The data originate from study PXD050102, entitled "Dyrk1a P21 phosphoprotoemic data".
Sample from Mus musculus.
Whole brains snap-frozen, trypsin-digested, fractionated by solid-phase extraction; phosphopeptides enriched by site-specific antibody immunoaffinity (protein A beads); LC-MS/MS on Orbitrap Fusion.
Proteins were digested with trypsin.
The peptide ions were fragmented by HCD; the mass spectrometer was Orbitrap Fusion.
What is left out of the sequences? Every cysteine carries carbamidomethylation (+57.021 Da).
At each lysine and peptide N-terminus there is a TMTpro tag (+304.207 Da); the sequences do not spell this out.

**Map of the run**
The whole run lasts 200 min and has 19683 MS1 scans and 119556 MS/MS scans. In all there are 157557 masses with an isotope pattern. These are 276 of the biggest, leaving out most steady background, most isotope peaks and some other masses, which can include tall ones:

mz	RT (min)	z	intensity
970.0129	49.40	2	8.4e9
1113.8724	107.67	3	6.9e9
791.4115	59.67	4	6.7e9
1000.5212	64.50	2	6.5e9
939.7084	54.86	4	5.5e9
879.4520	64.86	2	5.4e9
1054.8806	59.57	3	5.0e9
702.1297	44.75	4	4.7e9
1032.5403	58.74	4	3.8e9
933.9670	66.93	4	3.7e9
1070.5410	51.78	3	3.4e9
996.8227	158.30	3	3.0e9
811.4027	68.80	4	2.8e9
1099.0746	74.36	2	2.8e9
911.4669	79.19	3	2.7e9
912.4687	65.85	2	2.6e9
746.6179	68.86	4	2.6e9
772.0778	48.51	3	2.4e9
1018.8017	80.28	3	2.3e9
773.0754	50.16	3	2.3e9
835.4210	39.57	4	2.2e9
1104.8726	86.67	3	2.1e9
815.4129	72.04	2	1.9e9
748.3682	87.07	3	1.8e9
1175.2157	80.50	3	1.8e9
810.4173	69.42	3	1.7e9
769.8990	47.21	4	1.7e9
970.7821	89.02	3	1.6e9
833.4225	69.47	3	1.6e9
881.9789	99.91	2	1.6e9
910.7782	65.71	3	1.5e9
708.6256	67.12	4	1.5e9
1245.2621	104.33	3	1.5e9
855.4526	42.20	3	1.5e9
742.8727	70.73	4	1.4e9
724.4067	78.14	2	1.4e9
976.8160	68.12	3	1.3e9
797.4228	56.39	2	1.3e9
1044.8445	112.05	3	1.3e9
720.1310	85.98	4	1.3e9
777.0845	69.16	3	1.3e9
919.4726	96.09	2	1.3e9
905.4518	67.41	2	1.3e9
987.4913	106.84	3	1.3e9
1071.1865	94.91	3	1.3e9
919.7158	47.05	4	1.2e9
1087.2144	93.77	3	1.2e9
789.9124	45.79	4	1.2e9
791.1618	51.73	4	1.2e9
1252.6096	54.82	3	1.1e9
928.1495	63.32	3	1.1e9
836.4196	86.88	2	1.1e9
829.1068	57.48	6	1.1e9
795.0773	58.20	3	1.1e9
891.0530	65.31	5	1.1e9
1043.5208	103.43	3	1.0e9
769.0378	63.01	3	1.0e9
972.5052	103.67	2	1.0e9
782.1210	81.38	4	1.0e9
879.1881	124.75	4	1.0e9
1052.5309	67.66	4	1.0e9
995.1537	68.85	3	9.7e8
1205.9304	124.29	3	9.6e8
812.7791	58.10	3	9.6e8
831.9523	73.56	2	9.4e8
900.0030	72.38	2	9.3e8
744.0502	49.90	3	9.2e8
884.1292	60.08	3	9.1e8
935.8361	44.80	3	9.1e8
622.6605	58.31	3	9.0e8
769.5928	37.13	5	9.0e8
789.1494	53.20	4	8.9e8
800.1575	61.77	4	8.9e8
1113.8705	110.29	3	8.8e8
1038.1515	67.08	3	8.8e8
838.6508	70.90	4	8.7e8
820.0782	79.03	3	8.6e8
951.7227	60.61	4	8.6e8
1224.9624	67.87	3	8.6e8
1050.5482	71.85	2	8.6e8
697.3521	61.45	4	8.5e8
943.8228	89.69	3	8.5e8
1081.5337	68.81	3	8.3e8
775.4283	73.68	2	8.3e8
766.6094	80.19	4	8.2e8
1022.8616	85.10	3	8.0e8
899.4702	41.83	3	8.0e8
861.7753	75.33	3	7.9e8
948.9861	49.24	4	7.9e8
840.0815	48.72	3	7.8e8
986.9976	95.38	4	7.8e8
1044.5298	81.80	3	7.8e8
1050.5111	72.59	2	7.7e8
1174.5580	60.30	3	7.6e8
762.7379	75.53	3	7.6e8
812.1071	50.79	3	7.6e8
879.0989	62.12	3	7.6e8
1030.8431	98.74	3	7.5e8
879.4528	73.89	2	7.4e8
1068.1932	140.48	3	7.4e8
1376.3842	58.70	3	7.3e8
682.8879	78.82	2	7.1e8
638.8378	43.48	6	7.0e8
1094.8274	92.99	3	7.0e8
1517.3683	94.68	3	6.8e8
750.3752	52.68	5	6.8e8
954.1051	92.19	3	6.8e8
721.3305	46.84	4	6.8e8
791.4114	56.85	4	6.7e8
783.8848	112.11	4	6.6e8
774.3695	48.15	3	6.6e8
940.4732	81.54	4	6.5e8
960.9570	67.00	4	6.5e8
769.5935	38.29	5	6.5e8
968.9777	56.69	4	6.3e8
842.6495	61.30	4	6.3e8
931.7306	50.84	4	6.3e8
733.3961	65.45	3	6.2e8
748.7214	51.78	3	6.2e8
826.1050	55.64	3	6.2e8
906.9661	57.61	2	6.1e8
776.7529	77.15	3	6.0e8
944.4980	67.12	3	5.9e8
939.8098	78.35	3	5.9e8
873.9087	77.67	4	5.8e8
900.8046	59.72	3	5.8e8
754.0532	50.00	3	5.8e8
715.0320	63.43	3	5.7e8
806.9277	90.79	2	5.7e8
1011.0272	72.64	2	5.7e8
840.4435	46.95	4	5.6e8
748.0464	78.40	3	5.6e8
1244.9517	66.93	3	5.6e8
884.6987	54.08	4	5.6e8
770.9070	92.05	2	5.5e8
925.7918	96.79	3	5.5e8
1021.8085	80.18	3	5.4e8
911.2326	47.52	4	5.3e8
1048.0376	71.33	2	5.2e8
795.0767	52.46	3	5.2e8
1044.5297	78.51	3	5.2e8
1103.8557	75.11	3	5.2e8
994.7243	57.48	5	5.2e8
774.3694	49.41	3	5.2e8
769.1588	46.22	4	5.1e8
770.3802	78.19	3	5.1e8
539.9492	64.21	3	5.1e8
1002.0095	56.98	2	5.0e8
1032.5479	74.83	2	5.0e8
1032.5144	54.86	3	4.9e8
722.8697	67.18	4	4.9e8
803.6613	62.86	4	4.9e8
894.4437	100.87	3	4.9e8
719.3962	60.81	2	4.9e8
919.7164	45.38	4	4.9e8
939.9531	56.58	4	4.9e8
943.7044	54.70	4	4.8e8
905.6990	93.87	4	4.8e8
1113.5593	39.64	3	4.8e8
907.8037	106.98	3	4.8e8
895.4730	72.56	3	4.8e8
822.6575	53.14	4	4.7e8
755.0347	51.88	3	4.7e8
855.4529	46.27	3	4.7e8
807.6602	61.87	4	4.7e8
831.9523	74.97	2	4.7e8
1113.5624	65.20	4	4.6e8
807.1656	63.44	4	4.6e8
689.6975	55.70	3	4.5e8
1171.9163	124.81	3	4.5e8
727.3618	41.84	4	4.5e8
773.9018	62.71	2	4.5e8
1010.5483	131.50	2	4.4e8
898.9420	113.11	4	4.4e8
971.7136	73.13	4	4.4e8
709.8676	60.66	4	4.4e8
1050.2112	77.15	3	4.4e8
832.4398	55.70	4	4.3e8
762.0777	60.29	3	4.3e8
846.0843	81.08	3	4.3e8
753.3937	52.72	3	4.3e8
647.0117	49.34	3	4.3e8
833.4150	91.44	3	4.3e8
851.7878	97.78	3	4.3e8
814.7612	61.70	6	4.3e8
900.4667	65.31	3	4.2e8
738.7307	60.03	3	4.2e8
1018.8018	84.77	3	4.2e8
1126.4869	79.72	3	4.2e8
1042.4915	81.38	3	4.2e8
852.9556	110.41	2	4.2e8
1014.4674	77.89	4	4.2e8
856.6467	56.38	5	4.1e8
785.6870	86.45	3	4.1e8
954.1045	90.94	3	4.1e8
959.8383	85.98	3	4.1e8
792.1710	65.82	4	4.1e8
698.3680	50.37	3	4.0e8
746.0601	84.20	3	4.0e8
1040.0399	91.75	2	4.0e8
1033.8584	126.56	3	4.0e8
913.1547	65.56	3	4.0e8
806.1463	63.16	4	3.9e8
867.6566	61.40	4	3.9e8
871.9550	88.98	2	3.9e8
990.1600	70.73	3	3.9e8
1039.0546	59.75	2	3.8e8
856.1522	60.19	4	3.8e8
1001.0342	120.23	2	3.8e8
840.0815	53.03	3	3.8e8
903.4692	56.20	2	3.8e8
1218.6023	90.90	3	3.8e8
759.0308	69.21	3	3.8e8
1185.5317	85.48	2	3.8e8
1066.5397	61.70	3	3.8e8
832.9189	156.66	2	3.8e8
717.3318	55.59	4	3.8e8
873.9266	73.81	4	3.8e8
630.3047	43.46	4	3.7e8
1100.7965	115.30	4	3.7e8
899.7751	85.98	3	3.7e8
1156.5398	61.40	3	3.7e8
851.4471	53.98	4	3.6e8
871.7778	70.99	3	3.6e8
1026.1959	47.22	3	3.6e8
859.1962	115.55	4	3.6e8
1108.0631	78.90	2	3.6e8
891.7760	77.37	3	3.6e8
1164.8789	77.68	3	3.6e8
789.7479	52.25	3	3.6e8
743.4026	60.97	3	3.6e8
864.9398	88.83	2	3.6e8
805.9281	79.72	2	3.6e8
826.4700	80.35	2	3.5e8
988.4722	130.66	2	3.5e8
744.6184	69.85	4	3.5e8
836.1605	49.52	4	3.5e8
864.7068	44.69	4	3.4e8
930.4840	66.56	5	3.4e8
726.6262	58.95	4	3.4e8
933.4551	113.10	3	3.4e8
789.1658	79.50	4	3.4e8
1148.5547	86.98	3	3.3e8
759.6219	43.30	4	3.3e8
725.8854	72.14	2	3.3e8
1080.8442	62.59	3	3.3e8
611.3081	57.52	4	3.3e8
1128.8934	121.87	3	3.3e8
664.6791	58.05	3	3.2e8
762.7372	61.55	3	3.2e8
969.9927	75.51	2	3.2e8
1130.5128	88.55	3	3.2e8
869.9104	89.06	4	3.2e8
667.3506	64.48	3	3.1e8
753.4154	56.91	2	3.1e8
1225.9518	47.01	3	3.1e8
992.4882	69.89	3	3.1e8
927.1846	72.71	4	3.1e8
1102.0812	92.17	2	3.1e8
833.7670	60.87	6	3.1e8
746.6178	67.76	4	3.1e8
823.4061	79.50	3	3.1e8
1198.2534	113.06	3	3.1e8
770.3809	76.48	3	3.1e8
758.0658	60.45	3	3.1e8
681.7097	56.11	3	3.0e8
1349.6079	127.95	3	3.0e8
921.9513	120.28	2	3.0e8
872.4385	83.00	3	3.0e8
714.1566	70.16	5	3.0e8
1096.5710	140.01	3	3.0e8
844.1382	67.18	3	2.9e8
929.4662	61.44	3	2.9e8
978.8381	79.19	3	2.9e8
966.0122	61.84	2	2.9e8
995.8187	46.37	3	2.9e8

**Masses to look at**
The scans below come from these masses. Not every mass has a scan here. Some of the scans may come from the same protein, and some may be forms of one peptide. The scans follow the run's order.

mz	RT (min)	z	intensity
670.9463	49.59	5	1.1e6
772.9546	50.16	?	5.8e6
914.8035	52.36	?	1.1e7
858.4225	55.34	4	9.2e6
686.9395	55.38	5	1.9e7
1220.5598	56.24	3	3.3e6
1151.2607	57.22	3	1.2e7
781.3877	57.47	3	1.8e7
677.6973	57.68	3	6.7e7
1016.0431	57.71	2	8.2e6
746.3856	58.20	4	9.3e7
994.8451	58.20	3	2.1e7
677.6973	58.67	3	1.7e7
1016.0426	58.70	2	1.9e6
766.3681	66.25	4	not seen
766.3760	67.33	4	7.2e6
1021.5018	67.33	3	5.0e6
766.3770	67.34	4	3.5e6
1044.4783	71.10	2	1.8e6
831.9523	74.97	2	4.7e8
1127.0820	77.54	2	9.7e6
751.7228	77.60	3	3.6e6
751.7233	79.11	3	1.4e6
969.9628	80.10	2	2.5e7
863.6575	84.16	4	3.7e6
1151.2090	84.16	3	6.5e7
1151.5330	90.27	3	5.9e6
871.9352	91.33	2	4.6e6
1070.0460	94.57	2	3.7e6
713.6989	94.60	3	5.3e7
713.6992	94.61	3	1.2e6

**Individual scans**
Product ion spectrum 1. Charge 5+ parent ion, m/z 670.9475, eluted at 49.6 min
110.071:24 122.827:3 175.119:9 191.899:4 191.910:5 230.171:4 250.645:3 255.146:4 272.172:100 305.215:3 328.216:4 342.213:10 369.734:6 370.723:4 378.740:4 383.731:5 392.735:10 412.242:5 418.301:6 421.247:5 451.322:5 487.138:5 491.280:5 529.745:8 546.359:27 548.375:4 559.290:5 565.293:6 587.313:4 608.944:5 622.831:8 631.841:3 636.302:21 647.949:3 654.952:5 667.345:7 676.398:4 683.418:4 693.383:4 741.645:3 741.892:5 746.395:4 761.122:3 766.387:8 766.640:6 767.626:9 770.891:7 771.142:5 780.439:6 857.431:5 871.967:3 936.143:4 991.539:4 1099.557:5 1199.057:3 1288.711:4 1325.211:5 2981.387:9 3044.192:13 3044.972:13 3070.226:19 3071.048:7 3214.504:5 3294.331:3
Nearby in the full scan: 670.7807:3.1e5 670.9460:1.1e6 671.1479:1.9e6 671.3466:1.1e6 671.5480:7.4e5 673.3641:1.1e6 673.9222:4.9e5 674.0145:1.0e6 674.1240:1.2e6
Labelled peaks: 175.12 [y1], 272.17 [y2], 780.44 [y11^2], 418.30 [b1], 546.36 [b2], 683.42 [b3], 342.21 [b3^2], 392.74 [b4^2], 421.25 [b5^2], 255.15 [y2-NH3], 383.73 [b4-H2O^2], 412.24 [b5-H2O^2], 667.35 [precursor-H2O^5], 676.40 [internal QKD], 110.07 [H immonium], 305.22 [tag ion]
Candidate sequences:
1. LQHTGPADDGATRS(+79.97)PSIDSIQKDPR 60%
2. LQHT(+79.97)GPADDGATRSPSIDSIQKDPR 20%
3. LQHTGPADDGAT(+79.97)RSPSIDSIQKDPR 5%
4. other 15%
Localization is not certain.

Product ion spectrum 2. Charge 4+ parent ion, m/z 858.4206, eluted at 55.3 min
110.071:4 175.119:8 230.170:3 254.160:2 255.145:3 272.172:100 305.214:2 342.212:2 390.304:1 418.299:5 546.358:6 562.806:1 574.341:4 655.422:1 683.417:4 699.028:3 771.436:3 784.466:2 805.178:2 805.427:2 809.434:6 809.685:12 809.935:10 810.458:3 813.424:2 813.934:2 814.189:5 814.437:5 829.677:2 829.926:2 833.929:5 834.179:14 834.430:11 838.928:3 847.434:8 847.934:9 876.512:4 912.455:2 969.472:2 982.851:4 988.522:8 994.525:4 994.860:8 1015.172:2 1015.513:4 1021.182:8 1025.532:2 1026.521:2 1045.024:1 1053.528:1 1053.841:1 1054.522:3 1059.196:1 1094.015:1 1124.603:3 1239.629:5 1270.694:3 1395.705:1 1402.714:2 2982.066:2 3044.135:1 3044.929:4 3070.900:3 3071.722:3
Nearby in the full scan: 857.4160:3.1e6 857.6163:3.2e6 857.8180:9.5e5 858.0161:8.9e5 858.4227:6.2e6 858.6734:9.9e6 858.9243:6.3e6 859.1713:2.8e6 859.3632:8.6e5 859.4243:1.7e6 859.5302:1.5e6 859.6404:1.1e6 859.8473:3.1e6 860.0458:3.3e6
Labelled peaks: 175.12 [y1], 272.17 [y2], 418.30 [b1], 546.36 [b2], 683.42 [b3], 342.21 [b3^2], 784.47 [b4], 1124.60 [b8], 562.81 [b8^2], 1239.63 [b9], 1053.84 [b23^3], 254.16 [y2-H2O], 255.15 [y2-NH3], 771.44 [y11-H3PO4^2], 847.43 [b14-H3PO4^2], 1053.53 [b18-H3PO4^2], 1094.02 [b18-NH3^2], 390.30 [a1], 655.42 [a3], 833.93 [precursor-H3PO4^4], 110.07 [H immonium], 305.21 [tag ion], 834.18 [precursor-H3PO4^4 M+1], 834.43 [precursor-H3PO4^4 M+2], 847.93 [b14-H3PO4^2 M+1]
Candidate sequences:
1. LQHTGPADDGATRS(+79.97)PSIDS(+79.97)IQKDPR 45%
2. LQHTGPADDGATRS(+79.97)PS(+79.97)IDSIQKDPR 45%
Localization is not certain.

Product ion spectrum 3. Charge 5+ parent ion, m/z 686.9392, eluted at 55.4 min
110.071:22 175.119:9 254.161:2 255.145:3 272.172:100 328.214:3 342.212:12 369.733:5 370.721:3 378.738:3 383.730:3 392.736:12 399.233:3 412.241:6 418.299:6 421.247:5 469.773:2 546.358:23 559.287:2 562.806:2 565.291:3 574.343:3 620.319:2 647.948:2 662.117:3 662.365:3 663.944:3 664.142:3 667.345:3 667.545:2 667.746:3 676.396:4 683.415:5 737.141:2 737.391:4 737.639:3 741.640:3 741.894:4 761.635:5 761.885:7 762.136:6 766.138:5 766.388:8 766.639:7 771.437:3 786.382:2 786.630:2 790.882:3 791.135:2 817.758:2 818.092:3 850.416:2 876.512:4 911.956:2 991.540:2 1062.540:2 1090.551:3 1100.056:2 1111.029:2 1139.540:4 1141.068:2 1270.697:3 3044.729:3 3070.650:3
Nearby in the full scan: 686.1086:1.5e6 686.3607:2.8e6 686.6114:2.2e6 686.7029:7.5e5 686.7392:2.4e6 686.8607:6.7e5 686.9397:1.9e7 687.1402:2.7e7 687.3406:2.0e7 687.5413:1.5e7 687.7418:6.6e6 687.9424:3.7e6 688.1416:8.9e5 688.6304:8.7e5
Labelled peaks: 175.12 [y1], 272.17 [y2], 574.34 [y7^2], 418.30 [b1], 546.36 [b2], 683.42 [b3], 342.21 [b3^2], 392.74 [b4^2], 421.25 [b5^2], 469.77 [b6^2], 562.81 [b8^2], 620.32 [b9^2], 254.16 [y2-H2O], 255.15 [y2-NH3], 771.44 [y11-H3PO4^2], 383.73 [b4-H2O^2], 412.24 [b5-H2O^2], 667.35 [precursor-H3PO4^5], 676.40 [internal QKD], 110.07 [H immonium], 667.55 [precursor-H3PO4^5 M+1], 667.75 [precursor-H3PO4^5 M+2]
Candidate sequences:
1. LQHTGPADDGATRS(+79.97)PS(+79.97)IDSIQKDPR 75%
2. LQHTGPADDGATRS(+79.97)PSIDS(+79.97)IQKDPR 10%
3. LQHTGPADDGAT(+79.97)RSPS(+79.97)IDSIQKDPR 5%
Localization is not certain.

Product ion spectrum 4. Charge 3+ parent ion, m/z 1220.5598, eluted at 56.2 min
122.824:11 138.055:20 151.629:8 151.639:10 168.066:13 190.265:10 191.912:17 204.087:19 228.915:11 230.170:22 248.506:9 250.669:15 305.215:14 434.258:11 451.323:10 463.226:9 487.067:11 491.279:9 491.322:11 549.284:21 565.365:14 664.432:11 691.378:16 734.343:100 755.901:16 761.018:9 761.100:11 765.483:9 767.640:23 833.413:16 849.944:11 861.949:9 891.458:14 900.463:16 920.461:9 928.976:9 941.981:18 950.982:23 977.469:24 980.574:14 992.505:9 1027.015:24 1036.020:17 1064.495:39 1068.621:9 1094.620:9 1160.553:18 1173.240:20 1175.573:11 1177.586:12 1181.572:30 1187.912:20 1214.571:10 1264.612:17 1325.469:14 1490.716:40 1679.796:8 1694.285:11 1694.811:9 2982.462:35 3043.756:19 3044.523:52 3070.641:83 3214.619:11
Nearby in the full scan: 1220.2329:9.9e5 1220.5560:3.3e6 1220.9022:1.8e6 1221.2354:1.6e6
Labelled peaks: 451.32 [y1], 565.37 [y2], 664.43 [y3], 765.48 [y4], 980.57 [y6], 1094.62 [y7], 861.95 [y13^2], 1036.02 [y16^2], 1027.02 [y16-H2O^2], 305.22 [tag ion]
Candidate sequences:
1. S(+79.97)STQM(+15.99)NSYSDSGYQEAGSFHNSQTVNK as its M+1 isotope 30%
2. SS(+79.97)TQM(+15.99)NSYSDSGYQEAGSFHNSQTVNK as its M+1 isotope 20%
3. SST(+79.97)QM(+15.99)NSYSDSGYQEAGSFHNSQTVNK as its M+1 isotope 10%
4. SSTQM(+15.99)NS(+79.97)YSDSGYQEAGSFHNSQTVNK as its M+1 isotope 10%
5. other 30%
Localization is not certain.

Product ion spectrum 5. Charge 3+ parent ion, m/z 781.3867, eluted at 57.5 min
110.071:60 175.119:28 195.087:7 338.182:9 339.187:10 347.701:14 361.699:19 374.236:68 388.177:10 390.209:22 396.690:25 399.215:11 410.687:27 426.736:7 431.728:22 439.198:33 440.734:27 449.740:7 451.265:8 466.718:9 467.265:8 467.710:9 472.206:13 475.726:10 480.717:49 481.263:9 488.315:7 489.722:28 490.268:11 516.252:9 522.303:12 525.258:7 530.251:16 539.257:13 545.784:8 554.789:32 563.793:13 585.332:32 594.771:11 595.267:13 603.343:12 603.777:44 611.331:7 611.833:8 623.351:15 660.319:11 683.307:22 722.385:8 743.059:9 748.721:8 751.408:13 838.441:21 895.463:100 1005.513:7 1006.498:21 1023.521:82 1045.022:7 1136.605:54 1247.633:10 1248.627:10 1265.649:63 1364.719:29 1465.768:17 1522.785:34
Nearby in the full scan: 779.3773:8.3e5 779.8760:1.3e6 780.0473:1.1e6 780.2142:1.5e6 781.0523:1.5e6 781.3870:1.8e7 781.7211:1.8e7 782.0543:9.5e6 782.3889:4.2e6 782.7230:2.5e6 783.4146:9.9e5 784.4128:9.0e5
Labelled peaks: 175.12 [y1], 338.18 [y2], 451.27 [y3], 522.30 [y4], 623.35 [y5], 751.41 [y6], 838.44 [y7], 895.46 [y8], 1023.52 [y9], 1136.61 [y10], 1265.65 [y11], 1364.72 [y12], 1465.77 [y13], 1522.79 [y14], 683.31 [b3], 410.69 [b4^2], 439.20 [b5^2], 489.72 [b6^2], 539.26 [b7^2], 603.78 [b8^2], 660.32 [b9^2], 1005.51 [y9-H2O], 1006.50 [y9-NH3], 1247.63 [y11-H2O], 1248.63 [y11-NH3], 585.33 [b3-H3PO4], 722.39 [b4-H3PO4], 361.70 [b4-H3PO4^2], 390.21 [b5-H3PO4^2], 440.73 [b6-H3PO4^2], 480.72 [b6-H2O^2], 490.27 [b7-H3PO4^2], 530.25 [b7-H2O^2], 554.79 [b8-H3PO4^2], 594.77 [b8-H2O^2], 595.27 [b8-NH3^2], 611.33 [b9-H3PO4^2], 748.72 [precursor-H3PO4^3], 195.09 [internal HG], 110.07 [H immonium], 611.83 [b9-H3PO4^2 M+1]
Candidate sequences:
1. S(+79.97)PNHGTVELQGSQTALYR 99%

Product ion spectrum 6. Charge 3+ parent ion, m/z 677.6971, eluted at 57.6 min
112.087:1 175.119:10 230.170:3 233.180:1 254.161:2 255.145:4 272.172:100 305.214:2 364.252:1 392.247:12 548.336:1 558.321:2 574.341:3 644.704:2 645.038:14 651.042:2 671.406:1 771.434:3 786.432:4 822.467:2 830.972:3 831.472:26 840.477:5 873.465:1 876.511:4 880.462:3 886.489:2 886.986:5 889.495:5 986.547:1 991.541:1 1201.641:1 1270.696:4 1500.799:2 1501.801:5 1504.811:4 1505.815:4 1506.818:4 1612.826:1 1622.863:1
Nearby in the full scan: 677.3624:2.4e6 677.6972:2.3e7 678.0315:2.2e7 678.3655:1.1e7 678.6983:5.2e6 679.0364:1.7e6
Labelled peaks: 175.12 [y1], 272.17 [y2], 574.34 [y7^2], 392.25 [b1], 880.46 [b10^2], 254.16 [y2-H2O], 255.15 [y2-NH3], 771.43 [y11-H3PO4^2], 558.32 [b3-H3PO4], 671.41 [b4-H3PO4], 786.43 [b5-H3PO4], 873.47 [b6-H3PO4], 986.55 [b7-H3PO4], 831.47 [b10-H3PO4^2], 364.25 [a1], 645.04 [precursor-H3PO4^3], 548.34 [internal KD], 112.09 [R-NH3 immonium], 305.21 [tag ion]
Candidate sequences:
1. SPS(+79.97)IDSIQKDPR 98%

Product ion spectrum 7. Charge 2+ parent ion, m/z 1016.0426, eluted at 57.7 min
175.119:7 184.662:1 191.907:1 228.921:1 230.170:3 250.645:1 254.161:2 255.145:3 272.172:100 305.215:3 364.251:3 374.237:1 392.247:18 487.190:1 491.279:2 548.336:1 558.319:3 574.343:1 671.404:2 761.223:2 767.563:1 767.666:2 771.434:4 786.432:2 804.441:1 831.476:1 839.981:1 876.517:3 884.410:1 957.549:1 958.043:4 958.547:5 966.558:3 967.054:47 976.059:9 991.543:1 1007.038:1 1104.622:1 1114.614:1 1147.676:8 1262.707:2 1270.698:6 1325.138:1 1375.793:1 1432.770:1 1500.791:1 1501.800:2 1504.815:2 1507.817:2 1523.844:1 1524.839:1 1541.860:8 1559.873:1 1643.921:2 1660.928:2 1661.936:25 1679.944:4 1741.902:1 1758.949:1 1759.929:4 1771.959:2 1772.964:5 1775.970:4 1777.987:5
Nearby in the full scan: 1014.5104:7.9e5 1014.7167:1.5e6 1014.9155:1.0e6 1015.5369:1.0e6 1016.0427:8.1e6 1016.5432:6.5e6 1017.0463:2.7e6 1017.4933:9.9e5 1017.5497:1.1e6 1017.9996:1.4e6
The same neutral mass as scan 6, in a different charge state and at about the same time. Shared peaks include scan 6's b1, y1, y2 and y7^2.
Labelled peaks: 175.12 [y1], 272.17 [y2], 1147.68 [y7], 574.34 [y7^2], 1262.71 [y8], 1375.79 [y9], 392.25 [b1], 884.41 [b5], 1759.93 [b10], 254.16 [y2-H2O], 255.15 [y2-NH3], 1541.86 [y11-H3PO4], 771.43 [y11-H3PO4^2], 558.32 [b3-H3PO4], 671.40 [b4-H3PO4], 786.43 [b5-H3PO4], 1114.61 [b8-H3PO4], 1661.94 [b10-H3PO4], 1741.90 [b10-H2O], 831.48 [b10-H3PO4^2], 364.25 [a1], 967.05 [precursor-H3PO4^2], 1007.04 [precursor-H2O^2], 548.34 [internal KD], 305.22 [tag ion]
Candidate sequences:
1. SPS(+79.97)IDSIQKDPR 95%
2. S(+79.97)PSIDSIQKDPR 5%
Localization is not certain.

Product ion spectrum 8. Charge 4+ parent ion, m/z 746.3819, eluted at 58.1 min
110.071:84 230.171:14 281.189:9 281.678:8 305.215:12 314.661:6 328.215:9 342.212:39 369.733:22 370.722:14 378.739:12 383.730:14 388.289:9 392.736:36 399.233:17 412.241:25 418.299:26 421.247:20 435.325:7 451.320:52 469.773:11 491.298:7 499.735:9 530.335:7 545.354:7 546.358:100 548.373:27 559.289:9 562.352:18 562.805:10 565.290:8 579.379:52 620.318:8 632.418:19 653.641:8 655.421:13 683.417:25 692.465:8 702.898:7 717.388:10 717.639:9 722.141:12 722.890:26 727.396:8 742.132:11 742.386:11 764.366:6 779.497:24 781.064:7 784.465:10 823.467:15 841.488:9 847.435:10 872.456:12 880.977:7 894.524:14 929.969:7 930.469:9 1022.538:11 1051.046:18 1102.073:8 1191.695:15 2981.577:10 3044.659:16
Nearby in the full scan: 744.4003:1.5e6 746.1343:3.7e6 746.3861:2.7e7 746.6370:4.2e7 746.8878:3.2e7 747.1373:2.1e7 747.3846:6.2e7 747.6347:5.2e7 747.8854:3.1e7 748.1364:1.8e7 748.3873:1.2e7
Labelled peaks: 451.32 [y1], 579.38 [y2], 692.47 [y3], 779.50 [y4], 894.52 [y5], 1191.70 [y8], 872.46 [y13^2], 929.97 [y14^2], 418.30 [b1], 546.36 [b2], 683.42 [b3], 342.21 [b3^2], 784.47 [b4], 392.74 [b4^2], 841.49 [b5], 421.25 [b5^2], 469.77 [b6^2], 562.81 [b8^2], 620.32 [b9^2], 764.37 [b19^3], 562.35 [y2-NH3], 281.68 [y2-NH3^2], 880.98 [y14-H3PO4^2], 1022.54 [y17-H3PO4^2], 1051.05 [y18-H3PO4^2], 383.73 [b4-H2O^2], 412.24 [b5-H2O^2], 847.44 [b14-H3PO4^2], 655.42 [a3], 742.13 [precursor-NH3^4], 110.07 [H immonium], 305.22 [tag ion], 742.39 [precursor-NH3^4 M+1], 930.47 [y14^2 M+1]
Candidate sequences:
1. LQHTGPADDGATRS(+79.97)PSIDSIQK 90%
2. LQHTGPADDGAT(+79.97)RSPSIDSIQK 5%
Localization is not certain.

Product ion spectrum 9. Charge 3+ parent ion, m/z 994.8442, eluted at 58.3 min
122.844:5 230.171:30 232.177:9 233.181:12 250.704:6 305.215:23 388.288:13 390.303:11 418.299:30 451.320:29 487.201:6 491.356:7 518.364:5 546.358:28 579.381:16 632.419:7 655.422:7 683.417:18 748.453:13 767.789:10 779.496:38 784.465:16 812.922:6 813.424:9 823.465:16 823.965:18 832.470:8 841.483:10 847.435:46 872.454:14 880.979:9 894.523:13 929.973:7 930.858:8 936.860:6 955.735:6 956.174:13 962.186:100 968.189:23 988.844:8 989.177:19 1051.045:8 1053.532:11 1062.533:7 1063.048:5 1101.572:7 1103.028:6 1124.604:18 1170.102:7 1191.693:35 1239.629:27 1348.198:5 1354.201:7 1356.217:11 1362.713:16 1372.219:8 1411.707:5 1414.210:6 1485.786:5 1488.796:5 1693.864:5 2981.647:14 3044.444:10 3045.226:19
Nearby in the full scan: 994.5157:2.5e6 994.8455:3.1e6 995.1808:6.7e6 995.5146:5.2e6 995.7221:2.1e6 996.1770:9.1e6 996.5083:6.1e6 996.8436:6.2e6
The same neutral mass as scan 8, at another charge and at about the same time. Recurring here: scan 8's b5, y1, y2, y4, y5, y8, y13^2 and y14^2.
Labelled peaks: 451.32 [y1], 579.38 [y2], 779.50 [y4], 894.52 [y5], 1191.69 [y8], 872.45 [y13^2], 929.97 [y14^2], 418.30 [b1], 546.36 [b2], 683.42 [b3], 784.47 [b4], 841.48 [b5], 1124.60 [b8], 1239.63 [b9], 812.92 [b13^2], 880.98 [y14-H3PO4^2], 1051.05 [y18-H3PO4^2], 1101.57 [y19-H3PO4^2], 1170.10 [y20-H3PO4^2], 1693.86 [b14-H3PO4], 847.44 [b14-H3PO4^2], 1053.53 [b18-H3PO4^2], 390.30 [a1], 518.36 [a2], 655.42 [a3], 962.19 [precursor-H3PO4^3], 988.84 [precursor-H2O^3], 989.18 [precursor-NH3^3], 305.22 [tag ion], 813.42 [b13^2 M+1]
Candidate sequences:
1. LQHTGPADDGATRS(+79.97)PSIDSIQK 99%

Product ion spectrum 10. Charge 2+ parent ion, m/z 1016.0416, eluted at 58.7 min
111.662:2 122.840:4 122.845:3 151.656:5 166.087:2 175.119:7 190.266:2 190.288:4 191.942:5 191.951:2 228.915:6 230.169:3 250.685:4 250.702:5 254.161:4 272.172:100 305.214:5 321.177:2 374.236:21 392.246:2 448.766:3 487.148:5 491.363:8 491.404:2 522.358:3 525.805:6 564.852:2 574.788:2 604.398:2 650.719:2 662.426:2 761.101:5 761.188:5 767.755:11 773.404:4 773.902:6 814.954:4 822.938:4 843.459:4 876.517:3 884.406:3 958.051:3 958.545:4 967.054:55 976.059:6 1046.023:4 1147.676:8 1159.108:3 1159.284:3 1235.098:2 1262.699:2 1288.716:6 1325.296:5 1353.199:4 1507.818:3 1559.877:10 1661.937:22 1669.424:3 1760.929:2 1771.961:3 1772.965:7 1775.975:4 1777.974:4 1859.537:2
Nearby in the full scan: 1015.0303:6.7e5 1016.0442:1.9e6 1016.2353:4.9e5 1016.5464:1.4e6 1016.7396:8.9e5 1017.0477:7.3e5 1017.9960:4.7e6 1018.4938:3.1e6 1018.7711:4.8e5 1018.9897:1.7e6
Same precursor as scan 7. A modification may sit on another residue here, which would move the fragments between the two sites. The peaks in common include that scan's b5, y1, y2, y7 and y8.
Labelled peaks: 175.12 [y1], 272.17 [y2], 1147.68 [y7], 1262.70 [y8], 1559.88 [y11], 884.41 [b5], 822.94 [b9^2], 254.16 [y2-H2O], 1661.94 [b10-H3PO4], 967.05 [precursor-H3PO4^2], 305.21 [tag ion]
Candidate sequences:
1. S(+79.97)PSIDSIQKDPR 95%

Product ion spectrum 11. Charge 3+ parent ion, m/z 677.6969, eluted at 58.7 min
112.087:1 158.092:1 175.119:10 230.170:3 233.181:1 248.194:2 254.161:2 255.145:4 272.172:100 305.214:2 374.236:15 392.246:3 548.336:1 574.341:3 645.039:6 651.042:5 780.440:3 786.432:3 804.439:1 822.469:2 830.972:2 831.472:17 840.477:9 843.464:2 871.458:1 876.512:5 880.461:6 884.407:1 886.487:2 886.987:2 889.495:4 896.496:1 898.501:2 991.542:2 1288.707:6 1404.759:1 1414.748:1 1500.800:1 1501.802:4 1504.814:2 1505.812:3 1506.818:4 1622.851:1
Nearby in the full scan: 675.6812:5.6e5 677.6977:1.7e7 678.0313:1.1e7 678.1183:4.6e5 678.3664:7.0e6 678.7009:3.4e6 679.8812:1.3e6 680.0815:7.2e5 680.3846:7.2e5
Same neutral mass as scan 10, in a different charge state and at about the same time. Recurring here: that scan's b5, y1 and y2.
Labelled peaks: 175.12 [y1], 272.17 [y2], 574.34 [y7^2], 780.44 [y11^2], 884.41 [b5], 880.46 [b10^2], 158.09 [y1-NH3], 254.16 [y2-H2O], 255.15 [y2-NH3], 786.43 [b5-H3PO4], 831.47 [b10-H3PO4^2], 871.46 [b10-H2O^2], 645.04 [precursor-H3PO4^3], 548.34 [internal KD], 112.09 [R-NH3 immonium], 305.21 [tag ion]
Candidate sequences:
1. S(+79.97)PSIDSIQKDPR 70%
2. SPS(+79.97)IDSIQKDPR 20%
Localization is not certain.

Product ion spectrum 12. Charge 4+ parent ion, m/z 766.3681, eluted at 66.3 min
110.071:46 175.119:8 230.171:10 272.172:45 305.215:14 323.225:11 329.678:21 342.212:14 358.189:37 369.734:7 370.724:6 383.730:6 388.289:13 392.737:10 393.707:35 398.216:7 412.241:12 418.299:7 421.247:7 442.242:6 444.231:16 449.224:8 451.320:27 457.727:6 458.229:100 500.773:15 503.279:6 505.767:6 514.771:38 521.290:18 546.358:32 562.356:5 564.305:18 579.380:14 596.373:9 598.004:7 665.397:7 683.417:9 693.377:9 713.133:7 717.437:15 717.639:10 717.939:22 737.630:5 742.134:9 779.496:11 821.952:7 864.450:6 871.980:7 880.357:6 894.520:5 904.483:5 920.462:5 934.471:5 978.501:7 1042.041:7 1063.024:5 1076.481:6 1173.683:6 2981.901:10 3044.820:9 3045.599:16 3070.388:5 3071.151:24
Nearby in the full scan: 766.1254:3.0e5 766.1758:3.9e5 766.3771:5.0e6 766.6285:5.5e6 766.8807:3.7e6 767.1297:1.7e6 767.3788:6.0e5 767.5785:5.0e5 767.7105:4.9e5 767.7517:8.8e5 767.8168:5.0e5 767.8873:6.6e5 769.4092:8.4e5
Labelled peaks: 451.32 [y1], 579.38 [y2], 779.50 [y4], 894.52 [y5], 418.30 [b1], 546.36 [b2], 683.42 [b3], 342.21 [b3^2], 392.74 [b4^2], 421.25 [b5^2], 562.36 [y2-NH3], 1173.68 [y8-H3PO4], 383.73 [b4-H2O^2], 412.24 [b5-H2O^2], 1076.48 [b17-NH3^2], 110.07 [H immonium], 305.22 [tag ion]
Candidate sequences:
1. LQHTGPADDGATRS(+79.97)PS(+79.97)IDSIQK 35%
2. LQHT(+79.97)GPADDGATRS(+79.97)PSIDSIQK 30%
3. LQHTGPADDGAT(+79.97)RS(+79.97)PSIDSIQK 10%
4. LQHT(+79.97)GPADDGATRSPS(+79.97)IDSIQK 10%
5. other 15%
Localization is not certain.

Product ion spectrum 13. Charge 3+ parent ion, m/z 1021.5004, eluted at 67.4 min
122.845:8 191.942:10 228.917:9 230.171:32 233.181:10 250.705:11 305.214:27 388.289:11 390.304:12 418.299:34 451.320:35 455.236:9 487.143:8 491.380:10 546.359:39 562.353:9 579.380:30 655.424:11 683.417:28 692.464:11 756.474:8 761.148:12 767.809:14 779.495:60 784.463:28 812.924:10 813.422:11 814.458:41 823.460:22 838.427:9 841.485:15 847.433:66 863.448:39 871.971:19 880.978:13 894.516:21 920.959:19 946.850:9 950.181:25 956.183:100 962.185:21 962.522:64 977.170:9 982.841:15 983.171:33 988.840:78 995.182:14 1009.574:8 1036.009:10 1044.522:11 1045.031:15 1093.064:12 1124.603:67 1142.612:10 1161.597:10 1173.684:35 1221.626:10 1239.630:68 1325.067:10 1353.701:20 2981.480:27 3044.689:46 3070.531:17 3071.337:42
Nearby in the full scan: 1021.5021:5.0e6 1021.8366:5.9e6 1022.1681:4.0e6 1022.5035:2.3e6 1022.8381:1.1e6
Relative to scan 9, this peptide measures about 79.97 Da heavier. Recurring here: scan 9's b5, b8, b9, b13^2, y1, y2, y4 and y5.
Labelled peaks: 451.32 [y1], 579.38 [y2], 692.46 [y3], 779.50 [y4], 894.52 [y5], 418.30 [b1], 546.36 [b2], 683.42 [b3], 784.46 [b4], 841.49 [b5], 1009.57 [b7], 1124.60 [b8], 1239.63 [b9], 812.92 [b13^2], 562.35 [y2-NH3], 1173.68 [y8-H3PO4], 863.45 [y13-H3PO4^2], 920.96 [y14-H3PO4^2], 1221.63 [b9-H2O], 847.43 [b14-H3PO4^2], 1036.01 [b17-H3PO4^2], 390.30 [a1], 655.42 [a3], 756.47 [a4], 988.84 [precursor-H3PO4^3], 305.21 [tag ion], 813.42 [b13^2 M+1]
Candidate sequences:
1. LQHTGPADDGATRS(+79.97)PS(+79.97)IDSIQK 99%

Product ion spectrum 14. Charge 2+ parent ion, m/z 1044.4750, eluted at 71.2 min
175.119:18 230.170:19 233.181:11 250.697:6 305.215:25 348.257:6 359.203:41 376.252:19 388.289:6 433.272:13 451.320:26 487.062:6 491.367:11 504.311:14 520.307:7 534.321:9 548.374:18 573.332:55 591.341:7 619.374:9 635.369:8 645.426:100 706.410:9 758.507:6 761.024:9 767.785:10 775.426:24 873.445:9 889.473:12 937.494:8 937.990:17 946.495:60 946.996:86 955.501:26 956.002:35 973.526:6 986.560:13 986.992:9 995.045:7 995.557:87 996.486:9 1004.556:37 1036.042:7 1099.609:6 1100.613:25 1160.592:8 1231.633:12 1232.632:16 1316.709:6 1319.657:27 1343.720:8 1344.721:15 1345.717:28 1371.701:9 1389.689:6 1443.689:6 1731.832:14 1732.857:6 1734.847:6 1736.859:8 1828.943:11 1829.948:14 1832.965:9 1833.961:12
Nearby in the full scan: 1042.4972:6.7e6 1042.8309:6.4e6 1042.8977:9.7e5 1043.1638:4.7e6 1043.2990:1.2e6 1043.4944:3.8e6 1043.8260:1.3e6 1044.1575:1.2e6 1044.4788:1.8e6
Labelled peaks: 175.12 [y1], 359.20 [y3], 376.25 [b1], 504.31 [b2], 873.45 [y9-H3PO4], 1319.66 [y13-H3PO4], 573.33 [b3-H3PO4], 348.26 [a1], 305.22 [tag ion]
Candidate sequences:
1. AQS(+79.97)PSYVTSTGVS(+79.97)PSR 30%
2. AQSPSY(+79.97)VTSTGVS(+79.97)PSR 20%
3. AQS(+79.97)PSYVT(+79.97)STGVSPSR 5%
4. AQS(+79.97)PSYVTS(+79.97)TGVSPSR 5%
5. other 40%
Localization is not certain.

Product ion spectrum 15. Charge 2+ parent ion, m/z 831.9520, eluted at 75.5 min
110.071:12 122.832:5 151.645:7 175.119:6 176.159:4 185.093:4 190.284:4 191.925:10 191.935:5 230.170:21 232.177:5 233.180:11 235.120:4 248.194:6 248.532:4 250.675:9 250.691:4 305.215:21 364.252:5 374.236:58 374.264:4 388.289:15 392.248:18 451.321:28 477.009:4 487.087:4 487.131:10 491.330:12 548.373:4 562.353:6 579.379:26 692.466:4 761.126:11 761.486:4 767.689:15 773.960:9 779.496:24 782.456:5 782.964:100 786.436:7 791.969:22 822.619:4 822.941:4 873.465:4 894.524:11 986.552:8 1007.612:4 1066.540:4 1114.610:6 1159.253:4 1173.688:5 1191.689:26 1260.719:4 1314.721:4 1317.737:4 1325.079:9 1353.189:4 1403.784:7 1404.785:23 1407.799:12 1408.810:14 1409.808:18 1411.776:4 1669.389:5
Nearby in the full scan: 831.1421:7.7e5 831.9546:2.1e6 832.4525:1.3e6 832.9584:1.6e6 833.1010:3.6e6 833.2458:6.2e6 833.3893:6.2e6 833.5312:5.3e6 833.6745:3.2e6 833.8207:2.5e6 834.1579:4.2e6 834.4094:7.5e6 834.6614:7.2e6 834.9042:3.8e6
Against scan 10, the neutral mass is about 368.18 Da lighter. Moved by the same mass: scan 10's y7 to 779.50 (y4 here), y8 to 894.52 (y5 here), y11 to 1191.69 (y8 here).
Labelled peaks: 451.32 [y1], 579.38 [y2], 692.47 [y3], 779.50 [y4], 894.52 [y5], 1007.61 [y6], 1191.69 [y8], 562.35 [y2-NH3], 761.49 [y4-H2O], 1173.69 [y8-H2O], 786.44 [b5-H3PO4], 873.47 [b6-H3PO4], 986.55 [b7-H3PO4], 1114.61 [b8-H3PO4], 782.96 [precursor-H3PO4^2], 822.94 [precursor-H2O^2], 305.22 [tag ion]
Candidate sequences:
1. S(+79.97)PSIDSIQK 95%
2. SPS(+79.97)IDSIQK 5%
Localization is not certain.

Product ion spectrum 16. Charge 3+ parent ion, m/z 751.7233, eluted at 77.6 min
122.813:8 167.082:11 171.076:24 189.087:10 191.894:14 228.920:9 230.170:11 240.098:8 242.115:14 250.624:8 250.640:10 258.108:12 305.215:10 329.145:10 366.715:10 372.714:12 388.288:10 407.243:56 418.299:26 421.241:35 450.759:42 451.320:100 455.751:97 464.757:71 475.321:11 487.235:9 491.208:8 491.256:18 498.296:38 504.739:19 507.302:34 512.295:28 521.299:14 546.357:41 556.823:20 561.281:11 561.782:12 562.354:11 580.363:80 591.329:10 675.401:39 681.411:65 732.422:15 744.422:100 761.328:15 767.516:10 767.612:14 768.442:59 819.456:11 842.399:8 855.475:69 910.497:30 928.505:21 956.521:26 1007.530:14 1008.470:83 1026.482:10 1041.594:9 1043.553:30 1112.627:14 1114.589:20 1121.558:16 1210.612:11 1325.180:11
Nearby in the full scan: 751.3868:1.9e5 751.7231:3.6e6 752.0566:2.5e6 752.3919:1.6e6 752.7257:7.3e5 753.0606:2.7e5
Labelled peaks: 451.32 [y1], 580.36 [y2], 681.41 [y3], 768.44 [y4], 855.48 [y5], 956.52 [y6], 1043.55 [y7], 1114.59 [y8], 418.30 [b1], 475.32 [b2], 546.36 [b3], 675.40 [b4], 842.40 [b5], 1026.48 [b7], 1210.61 [b9], 562.35 [y2-H2O], 744.42 [b5-H3PO4], 928.51 [b7-H3PO4], 1008.47 [b7-H2O], 1041.59 [b8-H3PO4], 1121.56 [b8-H2O], 1112.63 [b9-H3PO4], 171.08 [internal ST-H2O], 189.09 [internal ST], 240.10 [internal GAE-H2O], 258.11 [internal GAE], 305.22 [tag ion]
Candidate sequences:
1. LGAES(+79.97)PSIASTSSTEK 99%

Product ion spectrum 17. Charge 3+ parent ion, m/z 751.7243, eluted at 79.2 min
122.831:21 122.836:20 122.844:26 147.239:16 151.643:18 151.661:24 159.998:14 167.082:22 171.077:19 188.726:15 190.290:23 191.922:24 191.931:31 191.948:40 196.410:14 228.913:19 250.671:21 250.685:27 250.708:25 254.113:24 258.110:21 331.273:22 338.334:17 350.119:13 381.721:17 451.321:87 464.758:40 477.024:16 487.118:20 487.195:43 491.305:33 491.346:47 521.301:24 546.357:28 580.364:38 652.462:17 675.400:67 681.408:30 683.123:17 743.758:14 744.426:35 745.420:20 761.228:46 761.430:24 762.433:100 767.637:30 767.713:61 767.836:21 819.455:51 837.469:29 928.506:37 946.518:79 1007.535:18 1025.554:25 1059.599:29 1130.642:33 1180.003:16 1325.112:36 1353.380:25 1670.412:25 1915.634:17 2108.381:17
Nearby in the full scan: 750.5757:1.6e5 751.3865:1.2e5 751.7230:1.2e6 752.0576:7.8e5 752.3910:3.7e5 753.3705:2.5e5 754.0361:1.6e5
Labelled peaks: 451.32 [y1], 580.36 [y2], 681.41 [y3], 546.36 [b3], 675.40 [b4], 762.43 [b5], 946.52 [b7], 1059.60 [b8], 1130.64 [b9], 837.47 [y5-H3PO4], 1025.55 [y7-H3PO4], 744.43 [b5-H2O], 928.51 [b7-H2O], 258.11 [internal GAE]
Candidate sequences:
1. LGAESPSIASTSS(+79.97)TEK 45%
2. LGAESPSIASTS(+79.97)STEK 45%
Localization is not certain.

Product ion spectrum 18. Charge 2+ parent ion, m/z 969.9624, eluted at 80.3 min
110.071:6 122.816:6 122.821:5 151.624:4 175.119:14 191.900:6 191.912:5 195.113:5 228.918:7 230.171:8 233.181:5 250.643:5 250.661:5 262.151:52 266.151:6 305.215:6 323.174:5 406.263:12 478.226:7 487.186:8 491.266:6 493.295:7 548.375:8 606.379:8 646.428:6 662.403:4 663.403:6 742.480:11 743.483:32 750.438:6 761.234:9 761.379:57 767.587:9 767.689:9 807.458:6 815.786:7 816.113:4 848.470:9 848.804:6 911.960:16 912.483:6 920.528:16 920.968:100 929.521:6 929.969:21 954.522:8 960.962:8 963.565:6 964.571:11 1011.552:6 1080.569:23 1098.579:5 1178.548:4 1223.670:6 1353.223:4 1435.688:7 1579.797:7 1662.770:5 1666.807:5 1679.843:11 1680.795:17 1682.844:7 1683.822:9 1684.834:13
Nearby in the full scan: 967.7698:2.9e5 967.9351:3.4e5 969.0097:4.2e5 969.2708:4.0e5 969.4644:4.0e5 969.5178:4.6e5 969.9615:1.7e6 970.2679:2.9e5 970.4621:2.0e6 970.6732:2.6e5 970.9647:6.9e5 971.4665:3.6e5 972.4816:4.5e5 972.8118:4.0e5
Labelled peaks: 175.12 [y1], 262.15 [y2], 478.23 [y4], 761.38 [y7], 406.26 [b1], 493.30 [b2], 606.38 [b3], 663.40 [b4], 750.44 [b5], 807.46 [b6], 954.52 [b7], 1011.55 [b8], 1178.55 [b9], 1435.69 [y15-H3PO4], 1080.57 [b9-H3PO4], 1579.80 [b14-H3PO4], 920.97 [precursor-H3PO4^2], 960.96 [precursor-H2O^2], 305.22 [tag ion]
Candidate sequences:
1. TSLGSGFGS(+79.97)PSVTDSR 90%
2. TSLGSGFGSPS(+79.97)VTDSR 5%
Localization is not certain.

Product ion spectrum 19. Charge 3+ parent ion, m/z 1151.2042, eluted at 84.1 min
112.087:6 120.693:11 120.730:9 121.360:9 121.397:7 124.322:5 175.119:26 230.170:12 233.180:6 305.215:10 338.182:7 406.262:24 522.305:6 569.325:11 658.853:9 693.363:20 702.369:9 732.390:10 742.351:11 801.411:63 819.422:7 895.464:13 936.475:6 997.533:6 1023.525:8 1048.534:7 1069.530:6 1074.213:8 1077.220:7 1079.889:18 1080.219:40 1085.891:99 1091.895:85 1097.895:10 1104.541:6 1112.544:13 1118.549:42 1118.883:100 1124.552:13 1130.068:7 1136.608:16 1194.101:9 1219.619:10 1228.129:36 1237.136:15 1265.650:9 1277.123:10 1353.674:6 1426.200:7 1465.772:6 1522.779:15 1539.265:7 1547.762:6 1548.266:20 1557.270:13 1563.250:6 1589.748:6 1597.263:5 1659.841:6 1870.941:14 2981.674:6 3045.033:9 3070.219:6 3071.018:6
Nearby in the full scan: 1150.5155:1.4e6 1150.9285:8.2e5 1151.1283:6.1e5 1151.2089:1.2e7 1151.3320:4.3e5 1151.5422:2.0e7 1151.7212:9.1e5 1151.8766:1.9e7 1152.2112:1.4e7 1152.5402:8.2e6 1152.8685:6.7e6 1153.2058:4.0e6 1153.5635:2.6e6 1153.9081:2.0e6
Relative to scan 5, the neutral mass is about 1109.45 Da heavier. The peaks in common include scan 5's y2, y4, y8, y9, y10, y11, y13 and y14.
Labelled peaks: 175.12 [y1], 338.18 [y2], 522.31 [y4], 895.46 [y8], 1023.53 [y9], 1136.61 [y10], 1265.65 [y11], 1465.77 [y13], 1522.78 [y14], 1659.84 [y15], 1870.94 [y17], 1277.12 [y22^2], 406.26 [b1], 569.33 [b2], 732.39 [b3], 1048.53 [y19-H3PO4^2], 1130.07 [y20-H3PO4^2], 1228.13 [y22-H3PO4^2], 801.41 [b4-H3PO4], 997.53 [b6-H3PO4], 658.85 [b8-H3PO4^2], 742.35 [b9-H3PO4^2], 1118.55 [precursor-H3PO4^3], 112.09 [R-NH3 immonium], 305.22 [tag ion], 1118.88 [precursor-H3PO4^3 M+1]
Candidate sequences:
1. TYYS(+79.97)PVYRS(+79.97)PNHGTVELQGSQTALYR 99%

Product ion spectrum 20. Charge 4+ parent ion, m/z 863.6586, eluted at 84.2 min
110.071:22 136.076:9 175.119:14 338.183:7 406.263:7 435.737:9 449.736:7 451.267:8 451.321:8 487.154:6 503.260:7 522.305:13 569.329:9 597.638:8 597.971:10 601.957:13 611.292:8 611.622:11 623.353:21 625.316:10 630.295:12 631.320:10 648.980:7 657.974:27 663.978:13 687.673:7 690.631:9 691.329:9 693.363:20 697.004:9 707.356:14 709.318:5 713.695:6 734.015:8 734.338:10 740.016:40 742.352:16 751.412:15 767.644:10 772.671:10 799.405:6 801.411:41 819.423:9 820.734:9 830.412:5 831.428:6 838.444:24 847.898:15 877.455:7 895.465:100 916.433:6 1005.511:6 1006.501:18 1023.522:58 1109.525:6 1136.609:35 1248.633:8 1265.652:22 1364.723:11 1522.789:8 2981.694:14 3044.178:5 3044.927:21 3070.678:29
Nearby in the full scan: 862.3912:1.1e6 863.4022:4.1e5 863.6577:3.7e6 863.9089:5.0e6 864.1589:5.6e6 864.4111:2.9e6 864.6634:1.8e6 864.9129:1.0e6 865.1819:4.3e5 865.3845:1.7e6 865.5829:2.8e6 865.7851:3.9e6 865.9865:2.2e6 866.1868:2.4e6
The same neutral mass as scan 19, at another charge and at about the same time. Recurring here: scan 19's y1, y2, y4, y8, y9, y10, y11 and y14.
Labelled peaks: 175.12 [y1], 338.18 [y2], 451.27 [y3], 522.31 [y4], 623.35 [y5], 751.41 [y6], 838.44 [y7], 895.47 [y8], 1023.52 [y9], 1136.61 [y10], 1265.65 [y11], 1364.72 [y12], 1522.79 [y14], 406.26 [b1], 569.33 [b2], 772.67 [b16^3], 877.46 [y8-H2O], 1005.51 [y9-H2O], 1006.50 [y9-NH3], 503.26 [y9-H2O^2], 1248.63 [y11-NH3], 801.41 [b4-H3PO4], 742.35 [b9-H3PO4^2], 847.90 [b11-H3PO4^2], 916.43 [b12-H3PO4^2], 1109.53 [b16-H3PO4^2], 110.07 [H immonium], 136.08 [Y immonium]
Candidate sequences:
1. TYYS(+79.97)PVYRS(+79.97)PNHGTVELQGSQTALYR 85%
2. TYYSPVY(+79.97)RS(+79.97)PNHGTVELQGSQTALYR 10%
Localization is not certain.

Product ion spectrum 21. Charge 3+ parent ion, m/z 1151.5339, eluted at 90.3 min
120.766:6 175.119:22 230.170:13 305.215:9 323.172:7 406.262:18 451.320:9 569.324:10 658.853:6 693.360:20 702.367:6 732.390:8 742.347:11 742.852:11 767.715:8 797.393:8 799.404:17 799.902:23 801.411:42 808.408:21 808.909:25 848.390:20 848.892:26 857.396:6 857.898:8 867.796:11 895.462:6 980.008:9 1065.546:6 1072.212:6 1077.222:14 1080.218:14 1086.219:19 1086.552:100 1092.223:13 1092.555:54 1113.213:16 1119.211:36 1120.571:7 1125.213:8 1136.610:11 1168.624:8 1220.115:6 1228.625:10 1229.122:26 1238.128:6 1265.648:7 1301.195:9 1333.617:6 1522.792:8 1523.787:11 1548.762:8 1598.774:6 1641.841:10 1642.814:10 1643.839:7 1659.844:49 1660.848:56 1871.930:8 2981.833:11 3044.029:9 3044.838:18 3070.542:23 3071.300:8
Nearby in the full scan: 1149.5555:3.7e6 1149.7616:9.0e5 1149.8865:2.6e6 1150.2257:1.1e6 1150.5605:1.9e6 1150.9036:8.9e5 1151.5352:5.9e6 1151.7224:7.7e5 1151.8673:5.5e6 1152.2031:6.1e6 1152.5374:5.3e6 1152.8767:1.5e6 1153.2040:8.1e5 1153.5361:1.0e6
Compared with scan 20, this peptide measures about 0.97 Da heavier. Recurring here: that scan's b1, b2, y1, y8, y10, y11 and y14.
Labelled peaks: 175.12 [y1], 895.46 [y8], 1136.61 [y10], 1265.65 [y11], 1522.79 [y14], 1659.84 [y15], 1871.93 [y17], 406.26 [b1], 569.32 [b2], 732.39 [b3], 1641.84 [y15-H2O], 1642.81 [y15-NH3], 801.41 [b4-H2O], 742.35 [b9-H3PO4^2], 848.39 [b11-H3PO4^2], 305.22 [tag ion], 742.85 [b9-H3PO4^2 M+1], 848.89 [b11-H3PO4^2 M+1], 1523.79 [y14 M+1], 1660.85 [y15 M+1]
Candidate sequences:
1. TYYSPVY(+79.97)RS(+79.97)PN(+0.98)HGTVELQGSQTALYR 50%
2. TYYS(+79.97)PVYRS(+79.97)PNHGTVELQGSQTALYR as its M+1 isotope 35%

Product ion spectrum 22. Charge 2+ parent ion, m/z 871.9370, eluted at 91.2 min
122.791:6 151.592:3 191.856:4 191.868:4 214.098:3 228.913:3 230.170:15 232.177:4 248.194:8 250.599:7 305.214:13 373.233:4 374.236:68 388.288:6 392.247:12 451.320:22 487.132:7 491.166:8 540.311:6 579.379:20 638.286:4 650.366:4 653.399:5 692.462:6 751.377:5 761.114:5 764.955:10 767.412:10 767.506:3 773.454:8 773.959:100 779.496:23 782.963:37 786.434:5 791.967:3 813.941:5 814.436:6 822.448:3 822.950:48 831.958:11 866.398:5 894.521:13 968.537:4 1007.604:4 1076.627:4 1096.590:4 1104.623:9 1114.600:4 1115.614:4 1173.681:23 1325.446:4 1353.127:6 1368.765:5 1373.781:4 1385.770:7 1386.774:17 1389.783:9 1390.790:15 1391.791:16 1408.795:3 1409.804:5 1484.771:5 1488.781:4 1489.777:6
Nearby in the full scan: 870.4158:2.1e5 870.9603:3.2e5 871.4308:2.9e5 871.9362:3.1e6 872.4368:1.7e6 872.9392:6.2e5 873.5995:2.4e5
Against scan 15, the neutral mass is about 79.97 Da heavier. The peaks in common include scan 15's y1, y2, y3, y4, y5 and y6.
Labelled peaks: 451.32 [y1], 579.38 [y2], 692.46 [y3], 779.50 [y4], 894.52 [y5], 1007.60 [y6], 1076.63 [y7-H3PO4], 1173.68 [y8-H3PO4], 638.29 [b3-H3PO4], 751.38 [b4-H3PO4], 866.40 [b5-H3PO4], 822.95 [precursor-H3PO4^2], 305.21 [tag ion]
Candidate sequences:
1. S(+79.97)PS(+79.97)IDSIQK 99%

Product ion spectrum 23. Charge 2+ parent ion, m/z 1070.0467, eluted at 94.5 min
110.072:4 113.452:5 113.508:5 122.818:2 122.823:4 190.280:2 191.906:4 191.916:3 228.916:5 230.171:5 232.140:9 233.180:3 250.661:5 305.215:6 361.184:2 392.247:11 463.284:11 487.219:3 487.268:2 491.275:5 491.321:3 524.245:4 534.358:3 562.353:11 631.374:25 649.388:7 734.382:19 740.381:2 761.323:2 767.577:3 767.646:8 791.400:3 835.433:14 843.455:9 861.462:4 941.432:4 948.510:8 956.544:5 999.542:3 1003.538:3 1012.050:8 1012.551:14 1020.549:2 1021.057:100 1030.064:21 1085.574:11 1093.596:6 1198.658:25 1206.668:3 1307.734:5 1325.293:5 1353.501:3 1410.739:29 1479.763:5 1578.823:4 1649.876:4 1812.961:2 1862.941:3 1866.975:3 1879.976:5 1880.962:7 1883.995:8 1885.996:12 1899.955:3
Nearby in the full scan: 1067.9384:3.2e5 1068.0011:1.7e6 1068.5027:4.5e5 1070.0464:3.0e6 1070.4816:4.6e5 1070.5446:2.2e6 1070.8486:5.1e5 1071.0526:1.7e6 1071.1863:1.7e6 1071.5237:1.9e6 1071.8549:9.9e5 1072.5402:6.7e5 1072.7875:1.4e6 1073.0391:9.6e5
Labelled peaks: 232.14 [y2], 361.18 [y3], 524.25 [y4], 734.38 [y6], 835.43 [y7], 948.51 [y8], 1085.57 [y9], 1198.66 [y10], 1410.74 [y12], 392.25 [b1], 463.28 [b2], 562.35 [b3], 941.43 [b6], 1479.76 [y13-H3PO4], 740.38 [y13-H3PO4^2], 1578.82 [y14-H3PO4], 1649.88 [y15-H3PO4], 631.37 [b4-H3PO4], 843.46 [b6-H3PO4], 956.54 [b7-H3PO4], 1093.60 [b8-H3PO4], 1307.73 [b10-H3PO4], 534.36 [a3], 1021.06 [precursor-H3PO4^2], 110.07 [H immonium], 305.22 [tag ion]
Candidate sequences:
1. SAVS(+79.97)PDLHITPIYEGR 99%

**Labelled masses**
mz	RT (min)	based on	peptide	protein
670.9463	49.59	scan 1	LQHTGPADDGATRS(+79.97)PSIDSIQKDPR (site uncertain)	Pkp4
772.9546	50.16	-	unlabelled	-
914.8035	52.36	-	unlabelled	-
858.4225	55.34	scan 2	LQHTGPADDGATRS(+79.97)PSIDS(+79.97)IQKDPR (site uncertain)	Pkp4
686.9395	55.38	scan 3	LQHTGPADDGATRS(+79.97)PS(+79.97)IDSIQKDPR (site uncertain)	Pkp4
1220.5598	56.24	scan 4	S(+79.97)STQM(+15.99)NSYSDSGYQEAGSFHNSQTVNK as its M+1 isotope (only a guess)	Pkp4, if the peptide is right
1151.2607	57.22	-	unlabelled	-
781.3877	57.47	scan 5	S(+79.97)PNHGTVELQGSQTALYR	Pkp4
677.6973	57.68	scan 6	SPS(+79.97)IDSIQKDPR	Pkp4 (or a close relative)
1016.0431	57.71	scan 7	SPS(+79.97)IDSIQKDPR (site uncertain)	Pkp4 (or a close relative)
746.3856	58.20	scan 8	LQHTGPADDGATRS(+79.97)PSIDSIQK (site uncertain)	Pkp4
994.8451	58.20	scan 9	LQHTGPADDGATRS(+79.97)PSIDSIQK	Pkp4
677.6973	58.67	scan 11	S(+79.97)PSIDSIQKDPR (site uncertain)	Pkp4 (or a close relative)
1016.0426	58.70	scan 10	S(+79.97)PSIDSIQKDPR	Pkp4 (or a close relative)
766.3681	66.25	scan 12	LQHTGPADDGATRS(+79.97)PS(+79.97)IDSIQK (site uncertain)	Pkp4
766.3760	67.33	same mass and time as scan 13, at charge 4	LQHTGPADDGATRS(+79.97)PS(+79.97)IDSIQK	Pkp4
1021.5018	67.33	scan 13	LQHTGPADDGATRS(+79.97)PS(+79.97)IDSIQK	Pkp4
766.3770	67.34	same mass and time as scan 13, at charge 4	LQHTGPADDGATRS(+79.97)PS(+79.97)IDSIQK	Pkp4
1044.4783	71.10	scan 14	AQS(+79.97)PSYVTSTGVS(+79.97)PSR (only a guess)	Pkp4, if the peptide is right
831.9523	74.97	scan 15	S(+79.97)PSIDSIQK (site uncertain)	Pkp4 (or a close relative)
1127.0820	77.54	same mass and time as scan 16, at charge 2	LGAES(+79.97)PSIASTSSTEK	Pkp4
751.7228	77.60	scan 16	LGAES(+79.97)PSIASTSSTEK	Pkp4
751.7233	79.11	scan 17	LGAESPSIASTSS(+79.97)TEK (site uncertain)	Pkp4
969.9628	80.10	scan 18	TSLGSGFGS(+79.97)PSVTDSR (site uncertain)	Pkp4
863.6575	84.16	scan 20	TYYS(+79.97)PVYRS(+79.97)PNHGTVELQGSQTALYR (site uncertain)	Pkp4
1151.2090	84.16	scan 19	TYYS(+79.97)PVYRS(+79.97)PNHGTVELQGSQTALYR	Pkp4
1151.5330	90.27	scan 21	TYYSPVY(+79.97)RS(+79.97)PN(+0.98)HGTVELQGSQTALYR (modification uncertain)	Pkp4
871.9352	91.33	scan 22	S(+79.97)PS(+79.97)IDSIQK	Pkp4 (or a close relative)
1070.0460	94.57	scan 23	SAVS(+79.97)PDLHITPIYEGR	Pkp4
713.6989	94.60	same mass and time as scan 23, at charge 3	SAVS(+79.97)PDLHITPIYEGR	Pkp4
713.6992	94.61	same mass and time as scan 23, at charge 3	SAVS(+79.97)PDLHITPIYEGR	Pkp4

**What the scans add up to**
- Scans 1, 2, 3, 5, 6, 7, 8, 9, 10, 11, 12, 13, 15, 16, 17, 18, 19, 20, 21, 22 and 23: 9 peptides of Plakophilin-4 (Pkp4, Q68FH0). These scans cover residues 71-86, 238-253, 402-443 and 496-520 of its 1190 residues. 2 of the peptides could also come from a close relative. Scans 4 and 14 may belong here too.